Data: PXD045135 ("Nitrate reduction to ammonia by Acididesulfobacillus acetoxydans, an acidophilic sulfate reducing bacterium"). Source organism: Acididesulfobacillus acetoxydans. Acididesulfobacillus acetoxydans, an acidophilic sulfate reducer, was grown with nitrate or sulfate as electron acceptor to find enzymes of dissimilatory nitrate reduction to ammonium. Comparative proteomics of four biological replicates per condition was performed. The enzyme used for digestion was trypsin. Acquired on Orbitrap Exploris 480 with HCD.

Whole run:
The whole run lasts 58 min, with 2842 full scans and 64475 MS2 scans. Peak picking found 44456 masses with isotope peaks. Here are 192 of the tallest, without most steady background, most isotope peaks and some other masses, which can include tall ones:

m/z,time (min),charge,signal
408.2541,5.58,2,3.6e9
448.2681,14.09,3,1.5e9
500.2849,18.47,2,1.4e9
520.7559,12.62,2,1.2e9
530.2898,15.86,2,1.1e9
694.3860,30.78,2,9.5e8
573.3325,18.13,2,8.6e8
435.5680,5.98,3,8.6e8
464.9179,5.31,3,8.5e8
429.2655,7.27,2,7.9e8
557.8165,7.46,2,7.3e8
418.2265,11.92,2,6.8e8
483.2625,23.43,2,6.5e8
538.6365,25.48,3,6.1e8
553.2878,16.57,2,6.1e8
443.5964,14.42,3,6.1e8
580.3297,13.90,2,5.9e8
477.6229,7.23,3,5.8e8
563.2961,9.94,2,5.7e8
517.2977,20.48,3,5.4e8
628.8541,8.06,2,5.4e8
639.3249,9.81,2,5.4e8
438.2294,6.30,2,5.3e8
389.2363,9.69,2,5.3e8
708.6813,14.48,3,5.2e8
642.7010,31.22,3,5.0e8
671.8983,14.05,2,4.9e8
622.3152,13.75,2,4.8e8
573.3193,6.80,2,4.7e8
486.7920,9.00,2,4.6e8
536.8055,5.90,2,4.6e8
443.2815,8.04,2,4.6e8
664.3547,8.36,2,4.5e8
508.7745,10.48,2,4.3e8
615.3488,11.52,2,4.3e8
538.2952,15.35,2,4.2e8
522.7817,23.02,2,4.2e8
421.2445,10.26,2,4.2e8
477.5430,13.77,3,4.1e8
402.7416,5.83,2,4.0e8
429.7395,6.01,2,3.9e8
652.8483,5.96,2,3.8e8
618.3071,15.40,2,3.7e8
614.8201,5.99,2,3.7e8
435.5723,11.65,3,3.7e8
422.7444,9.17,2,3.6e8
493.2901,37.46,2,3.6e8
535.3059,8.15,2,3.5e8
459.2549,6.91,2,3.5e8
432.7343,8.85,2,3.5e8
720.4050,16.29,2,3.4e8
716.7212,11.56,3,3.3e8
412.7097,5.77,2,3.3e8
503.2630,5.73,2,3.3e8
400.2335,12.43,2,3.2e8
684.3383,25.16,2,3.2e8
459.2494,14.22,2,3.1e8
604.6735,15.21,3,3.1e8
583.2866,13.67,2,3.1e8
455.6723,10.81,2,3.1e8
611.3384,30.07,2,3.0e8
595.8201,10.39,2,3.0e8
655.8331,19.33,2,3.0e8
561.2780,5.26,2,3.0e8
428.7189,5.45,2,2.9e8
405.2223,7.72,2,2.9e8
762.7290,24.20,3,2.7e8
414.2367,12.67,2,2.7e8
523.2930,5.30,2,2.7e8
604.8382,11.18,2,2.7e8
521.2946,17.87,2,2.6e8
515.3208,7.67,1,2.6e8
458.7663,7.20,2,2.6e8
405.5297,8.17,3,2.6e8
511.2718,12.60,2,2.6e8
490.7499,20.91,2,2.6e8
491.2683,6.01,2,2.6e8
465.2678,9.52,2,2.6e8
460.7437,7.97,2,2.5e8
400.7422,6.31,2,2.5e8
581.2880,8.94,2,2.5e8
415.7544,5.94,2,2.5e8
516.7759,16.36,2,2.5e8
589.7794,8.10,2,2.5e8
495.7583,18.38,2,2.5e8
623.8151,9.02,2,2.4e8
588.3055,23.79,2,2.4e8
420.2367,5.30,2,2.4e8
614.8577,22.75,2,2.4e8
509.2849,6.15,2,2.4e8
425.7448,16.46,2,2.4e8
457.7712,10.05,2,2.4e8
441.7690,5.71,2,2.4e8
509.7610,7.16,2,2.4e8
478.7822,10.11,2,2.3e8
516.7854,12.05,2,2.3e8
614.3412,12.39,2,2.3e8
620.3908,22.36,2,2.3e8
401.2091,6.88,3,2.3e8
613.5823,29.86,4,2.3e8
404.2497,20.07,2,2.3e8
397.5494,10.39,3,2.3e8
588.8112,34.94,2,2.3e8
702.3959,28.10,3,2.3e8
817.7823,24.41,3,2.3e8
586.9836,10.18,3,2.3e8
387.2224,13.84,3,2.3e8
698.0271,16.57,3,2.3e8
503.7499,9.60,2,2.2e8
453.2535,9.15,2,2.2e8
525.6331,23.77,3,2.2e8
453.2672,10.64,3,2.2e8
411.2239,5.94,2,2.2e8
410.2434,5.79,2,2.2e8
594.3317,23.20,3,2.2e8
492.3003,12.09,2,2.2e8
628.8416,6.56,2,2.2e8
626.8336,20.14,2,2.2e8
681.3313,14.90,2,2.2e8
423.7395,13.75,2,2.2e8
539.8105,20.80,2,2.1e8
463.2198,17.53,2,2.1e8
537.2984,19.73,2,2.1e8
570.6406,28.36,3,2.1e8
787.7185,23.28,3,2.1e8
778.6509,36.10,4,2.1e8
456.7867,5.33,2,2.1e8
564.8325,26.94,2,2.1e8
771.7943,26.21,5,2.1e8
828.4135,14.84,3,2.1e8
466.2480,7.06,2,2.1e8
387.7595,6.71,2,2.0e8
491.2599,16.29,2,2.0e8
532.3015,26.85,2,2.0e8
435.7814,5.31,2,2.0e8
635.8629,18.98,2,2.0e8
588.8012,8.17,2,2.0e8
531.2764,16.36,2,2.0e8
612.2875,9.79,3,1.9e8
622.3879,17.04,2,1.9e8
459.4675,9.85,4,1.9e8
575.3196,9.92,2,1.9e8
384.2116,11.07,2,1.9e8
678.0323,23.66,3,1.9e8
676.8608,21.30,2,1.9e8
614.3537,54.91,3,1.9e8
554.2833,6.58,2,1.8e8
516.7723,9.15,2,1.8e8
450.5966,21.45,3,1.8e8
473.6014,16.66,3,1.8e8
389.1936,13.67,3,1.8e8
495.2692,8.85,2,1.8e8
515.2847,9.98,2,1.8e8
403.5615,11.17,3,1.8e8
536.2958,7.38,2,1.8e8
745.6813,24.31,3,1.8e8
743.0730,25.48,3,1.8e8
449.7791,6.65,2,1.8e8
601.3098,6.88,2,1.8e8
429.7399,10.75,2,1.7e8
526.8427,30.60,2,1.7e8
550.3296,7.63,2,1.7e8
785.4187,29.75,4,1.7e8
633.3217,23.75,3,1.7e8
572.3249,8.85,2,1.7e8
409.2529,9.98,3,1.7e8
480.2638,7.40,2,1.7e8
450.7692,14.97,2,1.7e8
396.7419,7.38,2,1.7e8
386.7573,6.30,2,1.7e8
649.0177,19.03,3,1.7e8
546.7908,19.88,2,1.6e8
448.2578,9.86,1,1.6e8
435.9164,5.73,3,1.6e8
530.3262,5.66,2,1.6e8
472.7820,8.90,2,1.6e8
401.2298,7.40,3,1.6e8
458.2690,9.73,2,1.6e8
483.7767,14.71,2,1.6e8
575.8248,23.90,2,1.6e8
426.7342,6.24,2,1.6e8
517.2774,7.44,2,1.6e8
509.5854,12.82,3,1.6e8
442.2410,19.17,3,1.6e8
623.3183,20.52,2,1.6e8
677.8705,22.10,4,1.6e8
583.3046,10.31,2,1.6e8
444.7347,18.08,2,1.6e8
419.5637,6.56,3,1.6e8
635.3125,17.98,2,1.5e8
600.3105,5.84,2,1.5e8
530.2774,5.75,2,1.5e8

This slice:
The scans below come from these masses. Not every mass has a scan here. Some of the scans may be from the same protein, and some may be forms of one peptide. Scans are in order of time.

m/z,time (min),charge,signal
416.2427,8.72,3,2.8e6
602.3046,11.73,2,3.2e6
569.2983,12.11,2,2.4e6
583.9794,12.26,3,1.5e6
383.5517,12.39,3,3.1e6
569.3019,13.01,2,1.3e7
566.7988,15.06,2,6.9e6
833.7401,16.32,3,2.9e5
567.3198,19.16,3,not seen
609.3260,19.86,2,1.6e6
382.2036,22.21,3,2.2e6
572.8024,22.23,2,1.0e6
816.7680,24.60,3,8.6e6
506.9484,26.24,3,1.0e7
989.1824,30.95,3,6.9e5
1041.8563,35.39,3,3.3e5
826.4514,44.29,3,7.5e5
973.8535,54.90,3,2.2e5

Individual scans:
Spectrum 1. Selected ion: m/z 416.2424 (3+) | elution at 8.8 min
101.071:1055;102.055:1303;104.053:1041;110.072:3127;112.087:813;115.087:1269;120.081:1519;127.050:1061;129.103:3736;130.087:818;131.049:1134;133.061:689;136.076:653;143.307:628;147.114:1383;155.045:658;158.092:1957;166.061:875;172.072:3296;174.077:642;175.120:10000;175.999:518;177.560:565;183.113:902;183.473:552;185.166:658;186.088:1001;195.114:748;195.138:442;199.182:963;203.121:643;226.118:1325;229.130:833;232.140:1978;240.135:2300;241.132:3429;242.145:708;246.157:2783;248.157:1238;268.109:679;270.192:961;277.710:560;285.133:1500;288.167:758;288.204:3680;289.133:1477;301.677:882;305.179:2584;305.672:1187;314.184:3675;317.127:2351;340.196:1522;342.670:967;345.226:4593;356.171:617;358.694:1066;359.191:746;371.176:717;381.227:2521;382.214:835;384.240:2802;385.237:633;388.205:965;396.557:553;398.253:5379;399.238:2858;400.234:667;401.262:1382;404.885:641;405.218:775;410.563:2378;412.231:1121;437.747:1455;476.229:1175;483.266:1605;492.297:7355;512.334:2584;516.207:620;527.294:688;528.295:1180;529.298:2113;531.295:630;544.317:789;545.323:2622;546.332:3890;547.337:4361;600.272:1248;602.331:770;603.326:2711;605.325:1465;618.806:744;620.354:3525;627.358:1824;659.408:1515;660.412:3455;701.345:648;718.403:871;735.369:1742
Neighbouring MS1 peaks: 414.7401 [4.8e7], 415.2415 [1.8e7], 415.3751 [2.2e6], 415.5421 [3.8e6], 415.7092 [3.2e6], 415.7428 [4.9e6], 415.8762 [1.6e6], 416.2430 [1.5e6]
Annotated peaks: 101.07 immonium Q | 112.09 immonium R-NH3 | 120.08 immonium F | 158.09 y1-NH3 | 175.12 y1 | 229.13 y2-NH3 | 246.16 y2 | 248.16 b4-NH3++ | 270.19 b2 | 305.18 b5-H2O++ | 305.67 b5-NH3++ | 314.18 b5++ | 345.23 y3 | 359.19 y6-H2O++ | 384.24 b3 | 410.56 precursor-NH3+++ | 492.30 y4 | 512.33 b4 | 528.30 b9-NH3++ | 603.33 y5-NH3 | 620.35 y5 | 627.36 b5 | 735.37 y6
Sequence: RLNKDQFVAR (confidence 99%)

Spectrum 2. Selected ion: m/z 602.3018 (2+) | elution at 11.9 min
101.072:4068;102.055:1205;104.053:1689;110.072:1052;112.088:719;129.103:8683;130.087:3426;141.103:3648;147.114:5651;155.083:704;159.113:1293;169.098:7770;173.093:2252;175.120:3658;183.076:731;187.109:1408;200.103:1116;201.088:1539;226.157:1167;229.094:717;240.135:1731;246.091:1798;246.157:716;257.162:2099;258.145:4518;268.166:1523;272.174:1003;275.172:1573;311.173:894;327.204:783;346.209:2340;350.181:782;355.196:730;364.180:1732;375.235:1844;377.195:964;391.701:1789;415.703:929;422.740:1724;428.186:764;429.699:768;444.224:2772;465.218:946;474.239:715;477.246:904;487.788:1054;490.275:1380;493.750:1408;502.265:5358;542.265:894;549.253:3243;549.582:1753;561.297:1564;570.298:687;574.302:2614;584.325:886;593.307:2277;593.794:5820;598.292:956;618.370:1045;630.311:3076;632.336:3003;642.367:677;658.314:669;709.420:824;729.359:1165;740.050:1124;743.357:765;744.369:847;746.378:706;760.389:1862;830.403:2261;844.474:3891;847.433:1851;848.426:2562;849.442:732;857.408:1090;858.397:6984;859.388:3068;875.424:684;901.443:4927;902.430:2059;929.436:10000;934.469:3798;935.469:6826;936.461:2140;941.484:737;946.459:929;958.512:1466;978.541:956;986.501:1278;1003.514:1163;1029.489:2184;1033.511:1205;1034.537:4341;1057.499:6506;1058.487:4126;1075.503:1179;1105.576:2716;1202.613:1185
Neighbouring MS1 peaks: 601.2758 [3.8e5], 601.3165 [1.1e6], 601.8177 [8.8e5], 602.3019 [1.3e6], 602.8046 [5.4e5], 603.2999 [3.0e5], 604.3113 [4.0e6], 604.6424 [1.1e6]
Annotated peaks: 101.07 immonium Q | 102.06 immonium E | 104.05 immonium M | 112.09 immonium R-NH3 | 129.10 y1-H2O | 130.09 y1-NH3 | 147.11 y1 | 173.09 a2 | 183.08 b2-H2O | 201.09 b2 | 257.16 y2-H2O | 258.15 y2-NH3 | 275.17 y2 | 346.21 y3 | 364.18 b6++ | 429.70 b7++ | 444.22 b4 | 465.22 b8++ | 477.25 y4 | 493.75 y8-NH3++ | 502.27 y8++ | 574.30 y5 | 593.79 precursor-NH3++ | 630.31 b5 | 743.36 y6-NH3 | 760.39 y6 | 830.40 a7 | 858.40 b7 | 901.44 a8 | 929.44 b8 | 986.50 y8-NH3 | 1003.51 y8 | 1057.50 b9
Sequence: AESRWPMAQK (confidence 99%)
Probable second peptide in the scan: MNNPEKLAMR, 2+, precursor 602.30. Ions: 175.12 y1 | 246.09 b2 | 377.20 y3 | 844.47 y7 | 958.51 y8 | 1029.49 b9

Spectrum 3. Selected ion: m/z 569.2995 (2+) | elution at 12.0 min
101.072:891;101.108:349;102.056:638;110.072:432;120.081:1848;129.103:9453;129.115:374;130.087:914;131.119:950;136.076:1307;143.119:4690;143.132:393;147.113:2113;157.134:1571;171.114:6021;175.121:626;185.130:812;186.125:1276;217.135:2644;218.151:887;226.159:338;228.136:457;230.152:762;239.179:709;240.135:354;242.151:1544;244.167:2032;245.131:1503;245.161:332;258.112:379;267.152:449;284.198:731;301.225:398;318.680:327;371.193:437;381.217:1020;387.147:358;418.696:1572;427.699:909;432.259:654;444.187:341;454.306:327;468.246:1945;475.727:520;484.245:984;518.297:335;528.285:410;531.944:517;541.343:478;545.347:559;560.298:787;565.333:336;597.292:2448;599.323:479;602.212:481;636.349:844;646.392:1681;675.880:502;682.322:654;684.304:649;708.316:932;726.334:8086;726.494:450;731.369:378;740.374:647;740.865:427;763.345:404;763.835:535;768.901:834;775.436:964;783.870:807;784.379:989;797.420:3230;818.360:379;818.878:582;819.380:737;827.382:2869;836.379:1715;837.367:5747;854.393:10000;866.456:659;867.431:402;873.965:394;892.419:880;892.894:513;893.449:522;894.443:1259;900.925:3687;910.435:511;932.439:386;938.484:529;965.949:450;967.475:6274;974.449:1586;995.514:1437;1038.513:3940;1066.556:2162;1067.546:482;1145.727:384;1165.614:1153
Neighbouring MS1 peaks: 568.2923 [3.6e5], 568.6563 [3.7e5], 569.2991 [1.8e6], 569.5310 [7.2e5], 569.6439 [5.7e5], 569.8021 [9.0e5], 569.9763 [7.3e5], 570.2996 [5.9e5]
Annotated peaks: 101.07 immonium Q | 101.11 immonium K | 102.06 immonium E | 129.10 y1-H2O | 130.09 y1-NH3 | 136.08 immonium Y | 143.12 a2 | 147.11 y1 | 157.13 int. AI-CO | 171.11 b2 | 185.13 int. AI | 218.15 y2 | 242.15 int. IQ | 284.20 b3 | 371.19 int. IQE | 381.22 y3 | 418.70 y7-H2O++ | 427.70 y7++ | 468.25 y4 | 475.73 y8-NH3++ | 484.25 y8++ | 597.29 y5 | 708.32 y6-H2O | 726.33 y6 | 836.38 y7-H2O | 837.37 y7-NH3 | 854.39 y7 | 967.48 y8 | 974.45 b9-NH3 | 1038.51 y9
Sequence: VAIQEESYAK (confidence 99%)

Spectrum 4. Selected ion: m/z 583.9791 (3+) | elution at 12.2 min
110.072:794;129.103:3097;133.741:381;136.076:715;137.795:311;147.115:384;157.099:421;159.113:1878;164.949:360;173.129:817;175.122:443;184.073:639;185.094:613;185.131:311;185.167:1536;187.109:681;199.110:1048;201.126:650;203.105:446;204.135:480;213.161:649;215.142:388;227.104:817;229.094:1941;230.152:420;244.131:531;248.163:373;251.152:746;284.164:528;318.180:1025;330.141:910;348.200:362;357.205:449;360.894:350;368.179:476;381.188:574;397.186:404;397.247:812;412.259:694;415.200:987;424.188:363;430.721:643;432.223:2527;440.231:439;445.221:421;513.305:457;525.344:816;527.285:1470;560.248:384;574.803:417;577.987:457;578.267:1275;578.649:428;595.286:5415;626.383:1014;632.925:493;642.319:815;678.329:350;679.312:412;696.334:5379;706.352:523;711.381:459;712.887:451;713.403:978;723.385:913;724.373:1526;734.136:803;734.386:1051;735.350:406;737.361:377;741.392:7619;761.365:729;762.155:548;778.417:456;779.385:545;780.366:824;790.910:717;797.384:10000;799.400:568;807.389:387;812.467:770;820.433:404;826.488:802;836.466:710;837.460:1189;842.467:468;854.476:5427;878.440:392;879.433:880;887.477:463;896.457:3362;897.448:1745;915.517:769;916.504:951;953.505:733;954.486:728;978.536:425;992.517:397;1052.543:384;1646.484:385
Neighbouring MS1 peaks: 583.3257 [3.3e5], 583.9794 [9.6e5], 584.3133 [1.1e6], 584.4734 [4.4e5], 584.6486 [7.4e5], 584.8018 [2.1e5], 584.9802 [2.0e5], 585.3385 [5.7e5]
Annotated peaks: 129.10 y1-H2O | 136.08 immonium Y | 147.12 y1 | 157.10 int. PS-CO | 173.13 int. VT-CO | 185.09 int. PS | 185.17 int. VI-CO | 187.11 y2-NH3 | 201.13 int. VT | 203.11 int. TT | 204.14 y2 | 213.16 int. VI | 229.09 b2 | 230.15 int. TK | 284.16 int. PSV | 318.18 y3 | 330.14 b3 | 397.25 int. PSVI | 412.26 int. KPSV | 415.20 y4-NH3 | 432.22 y4 | 440.23 b4-H2O | 578.27 y5-NH3 | 595.29 y5 | 642.32 b6 | 678.33 y6-H2O | 679.31 y6-NH3 | 696.33 y6 | 723.39 b7-H2O | 724.37 b7-NH3 | 741.39 b7 | 780.37 y7-NH3 | 797.38 y7 | 836.47 b8-H2O | 837.46 b8-NH3 | 854.48 b8 | 878.44 y8-H2O | 879.43 y8-NH3 | 896.46 y8 | 992.52 y9-NH3
Sequence: NNTKPSVIVTTYNNGK (confidence 99%)

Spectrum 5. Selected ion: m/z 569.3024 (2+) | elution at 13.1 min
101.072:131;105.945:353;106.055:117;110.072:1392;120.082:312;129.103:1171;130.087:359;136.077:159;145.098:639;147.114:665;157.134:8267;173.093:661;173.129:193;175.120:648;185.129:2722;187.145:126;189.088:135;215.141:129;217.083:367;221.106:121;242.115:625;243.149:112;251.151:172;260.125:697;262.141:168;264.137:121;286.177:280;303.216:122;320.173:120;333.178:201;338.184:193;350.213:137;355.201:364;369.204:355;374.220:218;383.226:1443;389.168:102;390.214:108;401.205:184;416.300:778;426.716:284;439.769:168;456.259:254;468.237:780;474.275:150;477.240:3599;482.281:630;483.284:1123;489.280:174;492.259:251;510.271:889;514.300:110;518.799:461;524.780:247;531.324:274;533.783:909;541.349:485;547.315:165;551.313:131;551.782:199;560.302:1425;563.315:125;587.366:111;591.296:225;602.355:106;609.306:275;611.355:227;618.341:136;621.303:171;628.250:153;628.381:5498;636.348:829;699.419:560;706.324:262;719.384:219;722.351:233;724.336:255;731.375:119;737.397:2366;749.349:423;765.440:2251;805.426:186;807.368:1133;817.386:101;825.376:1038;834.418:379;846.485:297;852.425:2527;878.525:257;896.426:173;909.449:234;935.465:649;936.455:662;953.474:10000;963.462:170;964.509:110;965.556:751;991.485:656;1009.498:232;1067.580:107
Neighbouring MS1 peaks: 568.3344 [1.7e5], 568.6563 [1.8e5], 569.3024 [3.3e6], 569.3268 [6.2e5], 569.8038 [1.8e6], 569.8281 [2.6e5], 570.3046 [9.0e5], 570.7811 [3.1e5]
Annotated peaks: 120.08 immonium F | 129.10 y1-H2O | 130.09 y1-NH3 | 147.11 y1 | 157.13 a2 | 185.13 b2 | 187.15 int. IT-CO | 189.09 int. TD-CO | 215.14 int. IT | 217.08 int. TD | 262.14 y2 | 286.18 b3 | 333.18 y3 | 369.20 y6++ | 401.21 b4 | 426.72 y7++ | 468.24 y8-H2O++ | 477.24 y8++ | 489.28 y4 | 524.78 y9-H2O++ | 533.78 y9++ | 618.34 y5-H2O | 636.35 y5 | 719.38 y6-H2O | 737.40 y6 | 805.43 b7 | 834.42 y7-H2O | 852.43 y7 | 935.47 y8-H2O | 936.46 y8-NH3 | 953.47 y8 | 991.49 b9
Sequence: AITDTFRADK (confidence 99%)

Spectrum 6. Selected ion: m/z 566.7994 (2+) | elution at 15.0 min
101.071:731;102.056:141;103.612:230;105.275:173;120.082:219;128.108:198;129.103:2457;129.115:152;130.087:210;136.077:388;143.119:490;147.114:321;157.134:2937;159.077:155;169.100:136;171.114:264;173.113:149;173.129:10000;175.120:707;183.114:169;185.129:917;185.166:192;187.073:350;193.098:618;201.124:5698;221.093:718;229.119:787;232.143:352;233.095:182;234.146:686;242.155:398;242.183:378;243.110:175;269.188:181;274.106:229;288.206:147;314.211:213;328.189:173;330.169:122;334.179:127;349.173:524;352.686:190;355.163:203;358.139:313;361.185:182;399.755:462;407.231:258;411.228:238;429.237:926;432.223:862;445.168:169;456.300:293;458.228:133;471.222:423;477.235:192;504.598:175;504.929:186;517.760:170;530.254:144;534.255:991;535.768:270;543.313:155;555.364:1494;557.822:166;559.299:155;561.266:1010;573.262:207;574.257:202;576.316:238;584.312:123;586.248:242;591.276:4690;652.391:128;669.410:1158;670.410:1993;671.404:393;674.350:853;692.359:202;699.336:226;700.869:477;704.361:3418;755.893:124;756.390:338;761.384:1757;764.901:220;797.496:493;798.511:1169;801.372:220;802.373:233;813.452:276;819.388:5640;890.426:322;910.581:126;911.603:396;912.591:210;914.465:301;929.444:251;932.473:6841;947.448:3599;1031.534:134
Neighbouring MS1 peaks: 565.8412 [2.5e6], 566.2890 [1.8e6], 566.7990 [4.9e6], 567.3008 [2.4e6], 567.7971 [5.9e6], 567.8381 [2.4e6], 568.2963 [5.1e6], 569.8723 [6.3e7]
Annotated peaks: 101.07 immonium Q | 129.10 y1-H2O | 130.09 y1-NH3 | 143.12 int. IG-CO | 147.11 y1 | 171.11 int. IG | 173.13 a2 | 183.11 b2-H2O | 201.12 b2 | 229.12 int. ID | 234.15 y2 | 243.11 int. GGQ | 314.21 b3 | 328.19 int. VID | 349.17 y3 | 352.69 y7++ | 358.14 int. GGQD | 411.23 b4-H2O | 429.24 b4 | 458.23 y9-NH3++ | 477.24 y4 | 534.26 y5 | 573.26 y6-H2O | 591.28 y6 | 704.36 y7 | 801.37 y8-H2O | 819.39 y8 | 914.47 y9-H2O | 932.47 y9 | 1031.53 y10
Sequence: TVIDIGGQDSK (confidence 99%)
Probable second peptide in the scan: ALGESLEAEGR, 2+, precursor 566.29. Ions: 175.12 y1 | 185.13 b2 | 232.14 y2 | 361.19 y3 | 432.22 y4 | 561.27 y5 | 674.35 y6 | 761.38 y7 | 890.43 y8 | 947.45 y9

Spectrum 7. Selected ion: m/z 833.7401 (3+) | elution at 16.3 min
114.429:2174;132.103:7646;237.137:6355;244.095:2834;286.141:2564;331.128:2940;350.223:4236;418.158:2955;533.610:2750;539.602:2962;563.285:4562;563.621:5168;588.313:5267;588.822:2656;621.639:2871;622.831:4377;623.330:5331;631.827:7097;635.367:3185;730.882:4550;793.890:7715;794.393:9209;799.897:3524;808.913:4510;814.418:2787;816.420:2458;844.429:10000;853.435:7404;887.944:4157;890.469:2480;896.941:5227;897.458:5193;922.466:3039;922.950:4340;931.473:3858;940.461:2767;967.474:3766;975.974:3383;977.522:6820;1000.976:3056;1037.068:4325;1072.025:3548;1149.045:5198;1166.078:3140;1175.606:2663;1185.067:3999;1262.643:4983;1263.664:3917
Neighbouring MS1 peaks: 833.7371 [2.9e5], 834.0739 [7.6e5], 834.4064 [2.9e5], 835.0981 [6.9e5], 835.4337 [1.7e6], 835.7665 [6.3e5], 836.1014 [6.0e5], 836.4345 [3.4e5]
Annotated peaks: 132.10 y1 | 237.14 b2 | 244.10 int. DGA | 286.14 int. SPT | 331.13 int. SDGA | 350.22 b3 | 588.31 b11++ | 622.83 b12-H2O++ | 623.33 b12-H2O++ iso1 | 631.83 b12++ | 635.37 b5 | 730.88 b14++ | 808.91 b16-H2O++ | 844.43 b17-H2O++ | 853.44 b17++ | 887.94 b18-H2O++ | 890.47 b8 | 896.94 b18++ | 931.47 b19-H2O++ | 940.46 b19++ | 967.47 b20-NH3++ | 975.97 b20++ | 977.52 b9 | 1149.05 b24++ | 1175.61 b11 | 1262.64 b12
Sequence: VHLERPSASPTSPTSSASSASSDGAL (confidence 99%)

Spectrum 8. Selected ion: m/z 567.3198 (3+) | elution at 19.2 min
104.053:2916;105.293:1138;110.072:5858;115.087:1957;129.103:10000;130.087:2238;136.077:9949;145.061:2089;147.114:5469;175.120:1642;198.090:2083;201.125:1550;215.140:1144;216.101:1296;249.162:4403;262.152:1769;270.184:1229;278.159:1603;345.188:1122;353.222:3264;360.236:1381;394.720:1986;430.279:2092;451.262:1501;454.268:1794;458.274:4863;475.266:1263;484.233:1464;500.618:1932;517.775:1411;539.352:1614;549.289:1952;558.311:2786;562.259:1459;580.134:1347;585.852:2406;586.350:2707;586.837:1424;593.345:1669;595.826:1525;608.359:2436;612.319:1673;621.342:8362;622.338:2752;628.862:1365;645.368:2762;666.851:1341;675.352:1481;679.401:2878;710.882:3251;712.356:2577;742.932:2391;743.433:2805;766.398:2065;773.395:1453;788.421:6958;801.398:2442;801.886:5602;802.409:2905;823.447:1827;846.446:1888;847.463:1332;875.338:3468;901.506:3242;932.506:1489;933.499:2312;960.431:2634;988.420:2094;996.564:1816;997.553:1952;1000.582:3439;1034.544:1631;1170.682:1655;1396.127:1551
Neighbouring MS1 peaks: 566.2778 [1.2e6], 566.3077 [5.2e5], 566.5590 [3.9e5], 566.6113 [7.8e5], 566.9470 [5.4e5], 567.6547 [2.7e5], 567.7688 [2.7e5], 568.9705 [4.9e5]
Annotated peaks: 145.06 b2 | 175.12 y1 | 198.09 b3-H2O | 216.10 b3 | 262.15 y2 | 394.72 y7++ | 451.26 y8++ | 585.85 y11++ | 586.35 y11++ iso1 | 742.93 y15++ | 743.43 y15++ iso1 | 788.42 y7 | 901.51 y8 | 1000.58 y9 | 1170.68 y11
Sequence: GSAGASVGIVLPTKAESR (confidence 90%)
Probable second peptide in the scan: RSTIYPQMVGHTIAVHDGRK, 4+, precursor 567.31. Ions: 147.11 y1 | 345.19 b3 | 360.24 y3 | 458.27 b4 | 475.27 y4 | 621.34 b5 | 996.56 y9

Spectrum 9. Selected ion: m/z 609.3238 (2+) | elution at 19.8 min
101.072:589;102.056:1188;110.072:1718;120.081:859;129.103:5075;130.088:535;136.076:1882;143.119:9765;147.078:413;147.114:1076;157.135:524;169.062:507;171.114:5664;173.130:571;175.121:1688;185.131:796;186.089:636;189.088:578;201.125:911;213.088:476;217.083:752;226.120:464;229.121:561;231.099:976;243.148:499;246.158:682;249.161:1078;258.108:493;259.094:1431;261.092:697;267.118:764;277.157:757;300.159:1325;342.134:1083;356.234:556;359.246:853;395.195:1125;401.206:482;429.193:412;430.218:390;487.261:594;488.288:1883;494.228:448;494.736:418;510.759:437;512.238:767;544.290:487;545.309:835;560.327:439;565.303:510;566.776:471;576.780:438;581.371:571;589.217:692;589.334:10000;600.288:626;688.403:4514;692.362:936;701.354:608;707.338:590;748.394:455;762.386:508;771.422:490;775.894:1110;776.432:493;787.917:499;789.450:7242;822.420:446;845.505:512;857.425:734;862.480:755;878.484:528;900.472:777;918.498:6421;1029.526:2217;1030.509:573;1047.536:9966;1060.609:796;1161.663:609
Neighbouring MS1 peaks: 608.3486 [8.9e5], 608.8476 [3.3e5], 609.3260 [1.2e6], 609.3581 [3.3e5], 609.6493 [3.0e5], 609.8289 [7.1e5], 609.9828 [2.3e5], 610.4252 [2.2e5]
Annotated peaks: 102.06 immonium E | 143.12 a2 | 157.14 int. LA-CO | 171.11 b2 | 173.13 int. TV-CO | 175.12 y1 | 185.13 int. LA | 201.13 int. TV | 213.09 int. ET-H2O | 229.12 int. VE | 231.10 int. ET | 246.16 y2 | 259.09 int. EE | 300.16 b3 | 359.25 y3 | 488.29 y4 | 512.24 b5-H2O | 589.33 y5 | 688.40 y6 | 789.45 y7 | 918.50 y8 | 1029.53 y9-H2O | 1030.51 y9-NH3 | 1047.54 y9
Sequence: AVEETVTELAR (confidence 99%)

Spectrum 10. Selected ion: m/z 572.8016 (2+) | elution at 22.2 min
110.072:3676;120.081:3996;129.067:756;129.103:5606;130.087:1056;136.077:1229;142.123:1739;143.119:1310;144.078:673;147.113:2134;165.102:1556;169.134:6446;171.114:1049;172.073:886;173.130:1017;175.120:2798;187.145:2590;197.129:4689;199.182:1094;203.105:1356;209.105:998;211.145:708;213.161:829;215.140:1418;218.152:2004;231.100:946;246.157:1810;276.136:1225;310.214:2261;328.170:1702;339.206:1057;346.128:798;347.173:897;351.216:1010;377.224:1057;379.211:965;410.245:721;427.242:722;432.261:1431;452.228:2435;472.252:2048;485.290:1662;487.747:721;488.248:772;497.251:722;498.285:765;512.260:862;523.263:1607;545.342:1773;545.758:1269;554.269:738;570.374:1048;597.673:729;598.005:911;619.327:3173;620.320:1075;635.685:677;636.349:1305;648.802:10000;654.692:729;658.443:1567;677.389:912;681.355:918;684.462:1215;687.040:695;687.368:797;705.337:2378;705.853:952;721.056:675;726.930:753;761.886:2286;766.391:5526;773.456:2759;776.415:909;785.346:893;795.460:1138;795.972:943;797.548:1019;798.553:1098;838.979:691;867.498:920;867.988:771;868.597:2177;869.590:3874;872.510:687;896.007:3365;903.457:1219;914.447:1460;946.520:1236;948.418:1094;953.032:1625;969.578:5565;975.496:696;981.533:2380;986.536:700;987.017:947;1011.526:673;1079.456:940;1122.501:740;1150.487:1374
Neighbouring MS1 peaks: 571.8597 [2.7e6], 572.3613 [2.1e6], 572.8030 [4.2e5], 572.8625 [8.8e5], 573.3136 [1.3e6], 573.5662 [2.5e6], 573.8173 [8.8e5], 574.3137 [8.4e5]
Annotated peaks: 110.07 immonium H | 120.08 immonium F | 143.12 a2 | 171.11 b2 | 175.12 y1 | 246.16 y2 | 328.17 b6-H2O++ | 351.22 a4 | 379.21 b4 | 452.23 y7++ | 472.25 y4 | 487.75 y8++ | 488.25 y8++ iso1 | 619.33 y5 | 766.39 y6 | 903.46 y7
Sequence: GIAHFFPEAR (confidence 99%)
Probable second peptide in the scan: TEDYISGRFG, 2+, precursor 572.77. Ions: 231.10 b2 | 346.13 b3 | 523.26 y5 | 636.35 y6 | 914.45 y8

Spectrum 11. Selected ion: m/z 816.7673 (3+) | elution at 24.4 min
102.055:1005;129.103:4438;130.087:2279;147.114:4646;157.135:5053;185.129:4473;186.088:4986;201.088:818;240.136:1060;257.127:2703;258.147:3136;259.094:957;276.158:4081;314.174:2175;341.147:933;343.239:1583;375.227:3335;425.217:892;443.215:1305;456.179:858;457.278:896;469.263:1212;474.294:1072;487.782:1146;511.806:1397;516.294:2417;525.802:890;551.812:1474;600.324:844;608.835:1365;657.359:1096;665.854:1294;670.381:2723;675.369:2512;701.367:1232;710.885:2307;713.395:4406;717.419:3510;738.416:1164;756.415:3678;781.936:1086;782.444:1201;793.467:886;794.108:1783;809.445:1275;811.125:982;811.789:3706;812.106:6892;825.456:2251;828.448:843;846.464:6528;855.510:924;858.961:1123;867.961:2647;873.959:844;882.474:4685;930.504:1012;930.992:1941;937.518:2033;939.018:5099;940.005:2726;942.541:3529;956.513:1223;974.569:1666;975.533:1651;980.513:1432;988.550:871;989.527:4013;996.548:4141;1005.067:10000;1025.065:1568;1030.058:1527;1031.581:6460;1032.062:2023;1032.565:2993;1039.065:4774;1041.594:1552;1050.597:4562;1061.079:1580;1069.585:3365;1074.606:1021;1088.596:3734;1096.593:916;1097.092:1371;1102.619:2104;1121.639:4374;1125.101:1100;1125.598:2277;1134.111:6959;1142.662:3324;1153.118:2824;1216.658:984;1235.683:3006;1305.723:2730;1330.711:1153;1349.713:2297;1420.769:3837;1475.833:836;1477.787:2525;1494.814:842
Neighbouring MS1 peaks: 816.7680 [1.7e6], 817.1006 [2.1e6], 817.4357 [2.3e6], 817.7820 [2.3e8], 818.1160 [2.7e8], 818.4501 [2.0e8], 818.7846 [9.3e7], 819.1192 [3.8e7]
Annotated peaks: 102.06 immonium E | 129.10 y1-H2O | 130.09 y1-NH3 | 147.11 y1 | 186.09 b2 | 240.14 int. SGL-H2O | 257.13 b3 | 258.15 int. SGL | 343.24 y3 | 456.18 b5-NH3 | 457.28 y4 | 738.42 y14++ | 781.94 y15++ | 782.44 y15++ iso1 | 825.46 y16++ | 855.51 y8 | 873.96 y17-NH3++ | 882.47 y17++ | 930.50 y18-NH3++ | 939.02 y18++ | 942.54 y9 | 988.55 y19++ | 1032.06 y20++ | 1032.57 y20++ iso1 | 1096.59 y21++ | 1097.09 y21++ iso1 | 1142.66 y11 | 1305.72 y12 | 1475.83 y14
Sequence: ANAESVINSSGLYTVSNGKVNPVK (confidence 99%)

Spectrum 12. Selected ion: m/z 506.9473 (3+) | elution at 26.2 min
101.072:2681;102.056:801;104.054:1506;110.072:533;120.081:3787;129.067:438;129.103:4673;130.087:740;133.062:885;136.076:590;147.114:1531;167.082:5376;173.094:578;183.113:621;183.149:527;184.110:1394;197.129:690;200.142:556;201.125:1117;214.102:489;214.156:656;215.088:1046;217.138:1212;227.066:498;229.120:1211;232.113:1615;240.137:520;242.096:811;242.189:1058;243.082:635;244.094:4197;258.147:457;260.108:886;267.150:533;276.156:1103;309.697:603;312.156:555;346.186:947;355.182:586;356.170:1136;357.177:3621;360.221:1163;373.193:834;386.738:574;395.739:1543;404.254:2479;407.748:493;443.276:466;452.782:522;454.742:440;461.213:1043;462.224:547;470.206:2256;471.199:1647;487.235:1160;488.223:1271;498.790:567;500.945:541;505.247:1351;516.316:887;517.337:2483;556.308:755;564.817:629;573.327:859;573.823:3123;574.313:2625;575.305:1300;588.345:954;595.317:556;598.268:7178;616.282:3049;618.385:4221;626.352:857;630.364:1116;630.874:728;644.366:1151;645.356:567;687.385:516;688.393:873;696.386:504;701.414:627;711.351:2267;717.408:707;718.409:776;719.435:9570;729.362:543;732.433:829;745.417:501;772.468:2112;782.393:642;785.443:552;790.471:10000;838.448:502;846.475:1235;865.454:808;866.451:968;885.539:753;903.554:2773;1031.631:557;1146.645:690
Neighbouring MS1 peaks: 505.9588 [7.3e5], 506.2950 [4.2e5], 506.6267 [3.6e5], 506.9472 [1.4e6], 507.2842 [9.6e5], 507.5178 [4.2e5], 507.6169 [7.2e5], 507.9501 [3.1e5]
Annotated peaks: 101.07 a1 | 102.06 immonium E | 104.05 immonium M | 129.10 y1-H2O | 130.09 y1-NH3 | 147.11 y1 | 173.09 int. AT | 201.13 int. LD-CO | 229.12 int. LD | 232.11 a2 | 242.10 b2-H2O | 242.19 int. LK | 243.08 b2-NH3 | 244.09 int. DQ | 258.15 y2-H2O | 260.11 b2 | 276.16 y2 | 309.70 y5++ | 355.18 b3-H2O | 356.17 b3-NH3 | 357.18 int. LDQ | 360.22 y6++ | 373.19 b3 | 386.74 y7-H2O++ | 395.74 y7++ | 404.25 y3 | 443.28 y8-H2O++ | 470.21 b4-H2O | 471.20 b4-NH3 | 488.22 b4 | 500.95 precursor-H2O+++ | 516.32 y9++ | 517.34 y4 | 564.82 y10-H2O++ | 573.82 y10++ | 598.27 b5-H2O | 616.28 b5 | 618.39 y5 | 630.36 y11++ | 701.41 y6-H2O | 711.35 b6-H2O | 719.44 y6 | 729.36 b6 | 772.47 y7-H2O | 782.39 b7-H2O | 790.47 y7 | 885.54 y8-H2O | 903.55 y8 | 1146.65 y10
Sequence: QMLDQIATTLKEK (confidence 99%)

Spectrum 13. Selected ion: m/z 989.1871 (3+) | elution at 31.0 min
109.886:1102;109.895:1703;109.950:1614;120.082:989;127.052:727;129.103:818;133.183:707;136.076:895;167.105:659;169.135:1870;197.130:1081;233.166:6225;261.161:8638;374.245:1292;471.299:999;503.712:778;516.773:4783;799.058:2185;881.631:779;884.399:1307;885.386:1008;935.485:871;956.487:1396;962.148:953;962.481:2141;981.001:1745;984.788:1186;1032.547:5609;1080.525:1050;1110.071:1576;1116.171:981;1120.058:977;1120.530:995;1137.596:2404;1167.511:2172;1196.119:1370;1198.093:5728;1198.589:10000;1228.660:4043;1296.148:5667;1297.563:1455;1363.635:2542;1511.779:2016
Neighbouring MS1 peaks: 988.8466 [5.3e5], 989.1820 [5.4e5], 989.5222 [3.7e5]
Annotated peaks: 120.08 immonium F | 169.14 int. PV-CO | 197.13 int. PV | 233.17 a2 | 261.16 b2 | 374.25 b3 | 471.30 b4 | 516.77 y9++ | 935.49 y8 | 1032.55 y9 | 1196.12 b23-H2O++ | 1198.09 y22++ | 1198.59 y22++ iso1 | 1228.66 y11 | 1296.15 y24++ | 1511.78 y14
Sequence: FIIPVPNGFTETHPADPVPPGQPHPFR at M+1 (confidence 90%)

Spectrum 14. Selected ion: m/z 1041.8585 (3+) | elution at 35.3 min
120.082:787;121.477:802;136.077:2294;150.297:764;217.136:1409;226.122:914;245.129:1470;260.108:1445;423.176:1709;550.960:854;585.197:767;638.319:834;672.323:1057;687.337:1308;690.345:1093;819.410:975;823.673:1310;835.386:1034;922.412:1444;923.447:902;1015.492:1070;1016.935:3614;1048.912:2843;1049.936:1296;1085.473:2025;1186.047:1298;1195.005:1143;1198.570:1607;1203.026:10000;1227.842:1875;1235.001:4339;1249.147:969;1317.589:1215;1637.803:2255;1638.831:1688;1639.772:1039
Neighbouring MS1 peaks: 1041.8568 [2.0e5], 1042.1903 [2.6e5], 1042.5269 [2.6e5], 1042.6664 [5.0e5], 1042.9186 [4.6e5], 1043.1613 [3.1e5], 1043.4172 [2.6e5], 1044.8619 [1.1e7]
Annotated peaks: 120.08 immonium F | 136.08 immonium Y | 687.34 b11++ | 819.41 y16++ | 835.39 y8 | 922.41 y9 | 1085.47 y10 | 1198.57 y11 | 1637.80 y16
Sequence: WPMAQKEFQQVLPGATILYSNGDTATEK (confidence 60%); other (confidence 40%)

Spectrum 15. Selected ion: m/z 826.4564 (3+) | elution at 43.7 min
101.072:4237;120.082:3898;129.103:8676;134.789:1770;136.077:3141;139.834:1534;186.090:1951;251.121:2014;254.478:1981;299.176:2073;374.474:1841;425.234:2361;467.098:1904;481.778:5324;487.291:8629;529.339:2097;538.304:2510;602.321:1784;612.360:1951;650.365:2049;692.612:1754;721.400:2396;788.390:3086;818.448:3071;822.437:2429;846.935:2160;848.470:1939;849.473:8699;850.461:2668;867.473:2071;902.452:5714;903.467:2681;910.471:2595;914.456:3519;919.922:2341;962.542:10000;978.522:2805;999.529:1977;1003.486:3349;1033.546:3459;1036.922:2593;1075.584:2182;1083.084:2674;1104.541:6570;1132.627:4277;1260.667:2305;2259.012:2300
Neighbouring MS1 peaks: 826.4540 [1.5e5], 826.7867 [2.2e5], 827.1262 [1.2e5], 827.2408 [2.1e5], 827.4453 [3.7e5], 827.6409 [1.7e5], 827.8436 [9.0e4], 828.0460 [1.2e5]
Annotated peaks: 101.07 immonium Q | 129.10 y1-H2O | 186.09 int. GQ | 425.23 b8++ | 481.78 b9++ | 487.29 y5 | 602.32 y6 | 650.37 b6 | 721.40 b7 | 788.39 y7 | 849.47 b8 | 902.45 y8 | 962.54 b9 | 1003.49 y9 | 1104.54 y10
Sequence: LSHAQLAQIIGQITTNWDPATAK (confidence 90%)

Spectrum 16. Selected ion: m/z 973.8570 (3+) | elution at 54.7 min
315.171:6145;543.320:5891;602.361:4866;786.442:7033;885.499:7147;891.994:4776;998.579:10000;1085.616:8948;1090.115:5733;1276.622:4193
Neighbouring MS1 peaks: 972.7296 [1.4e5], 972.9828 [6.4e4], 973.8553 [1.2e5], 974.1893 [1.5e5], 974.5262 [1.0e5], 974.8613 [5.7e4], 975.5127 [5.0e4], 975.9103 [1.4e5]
Annotated peaks: 315.17 y3-H2O | 543.32 b11++ | 602.36 y6 | 786.44 b8 | 885.50 b9 | 998.58 b10 | 1085.62 b11 | 1276.62 y11-H2O
Sequence: RAVITGMGVISPVGSSLEEFWTGLVEGK (confidence 60%); other (confidence 40%)

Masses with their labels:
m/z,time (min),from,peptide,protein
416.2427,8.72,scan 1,RLNKDQFVAR,Phenazine biosynthesis PhzF protein (A0A8S0W8R7)
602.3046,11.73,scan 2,AESRWPMAQK,Multiple sugar-binding periplasmic receptor ChvE (A0A8S0WW24)
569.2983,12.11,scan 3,VAIQEESYAK,"ABC transporter, solute-binding protein (A0A8S0Y4U6)"
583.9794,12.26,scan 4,NNTKPSVIVTTYNNGK,Multiple sugar-binding periplasmic receptor ChvE (A0A8S0WW24)
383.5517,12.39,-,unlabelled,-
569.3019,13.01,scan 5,AITDTFRADK,Multiple sugar-binding periplasmic receptor ChvE (A0A8S0WW24)
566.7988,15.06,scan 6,TVIDIGGQDSK,Activator of (R)-2-hydroxyglutaryl-CoA dehydratase (A0A8S0WNB9)
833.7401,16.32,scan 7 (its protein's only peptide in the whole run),VHLERPSASPTSPTSSASSASSDGAL,Cell wall-active antibiotics response 4TMS YvqF (A0A8S0XC60) (rests on one peptide)
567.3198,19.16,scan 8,GSAGASVGIVLPTKAESR,Multiple sugar-binding periplasmic receptor ChvE (A0A8S0WW24)
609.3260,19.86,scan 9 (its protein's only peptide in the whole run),AVEETVTELAR,"6-phosphogluconate dehydrogenase, decarboxylating (A0A8S0XCN4) (rests on one peptide)"
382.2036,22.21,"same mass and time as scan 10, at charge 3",GIAHFFPEAR,Activator of (R)-2-hydroxyglutaryl-CoA dehydratase (A0A8S0WNB9)
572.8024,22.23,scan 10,GIAHFFPEAR,Activator of (R)-2-hydroxyglutaryl-CoA dehydratase (A0A8S0WNB9)
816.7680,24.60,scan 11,ANAESVINSSGLYTVSNGKVNPVK,Multiple sugar-binding periplasmic receptor ChvE (A0A8S0WW24)
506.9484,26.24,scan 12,QMLDQIATTLKEK,"ABC transporter, solute-binding protein (A0A8S0Y4U6)"
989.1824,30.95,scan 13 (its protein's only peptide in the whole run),FIIPVPNGFTETHPADPVPPGQPHPFR at M+1,dnaA (rests on one peptide)
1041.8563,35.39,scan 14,WPMAQKEFQQVLPGATILYSNGDTATEK (uncertain),"Multiple sugar-binding periplasmic receptor ChvE (A0A8S0WW24), if the peptide is right"
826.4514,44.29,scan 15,LSHAQLAQIIGQITTNWDPATAK,Multiple sugar-binding periplasmic receptor ChvE (A0A8S0WW24)
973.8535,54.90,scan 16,RAVITGMGVISPVGSSLEEFWTGLVEGK (uncertain),"3-oxoacyl-[acyl-carrier-protein] synthase 2 (A0A8S0WQM3), if the peptide is right"

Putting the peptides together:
- Scans 2, 4, 5, 8, 11 and 15: 6 peptides of Multiple sugar-binding periplasmic receptor ChvE (DEACI_0417, A0A8S0WW24). These scans cover residues 42-65, 217-239, 269-278, 327-342 and 358-381 of its 381 residues. Scan 14 may belong here too.
- Scans 3 and 12: 2 peptides of ABC transporter, solute-binding protein (DEACI_0476, A0A8S0Y4U6). These scans cover residues 386-395 and 427-439 of its 439 residues.
- Scans 6 and 10: 2 peptides of Activator of (R)-2-hydroxyglutaryl-CoA dehydratase (DEACI_1857, A0A8S0WNB9). These scans cover residues 88-108 of its 259 residues.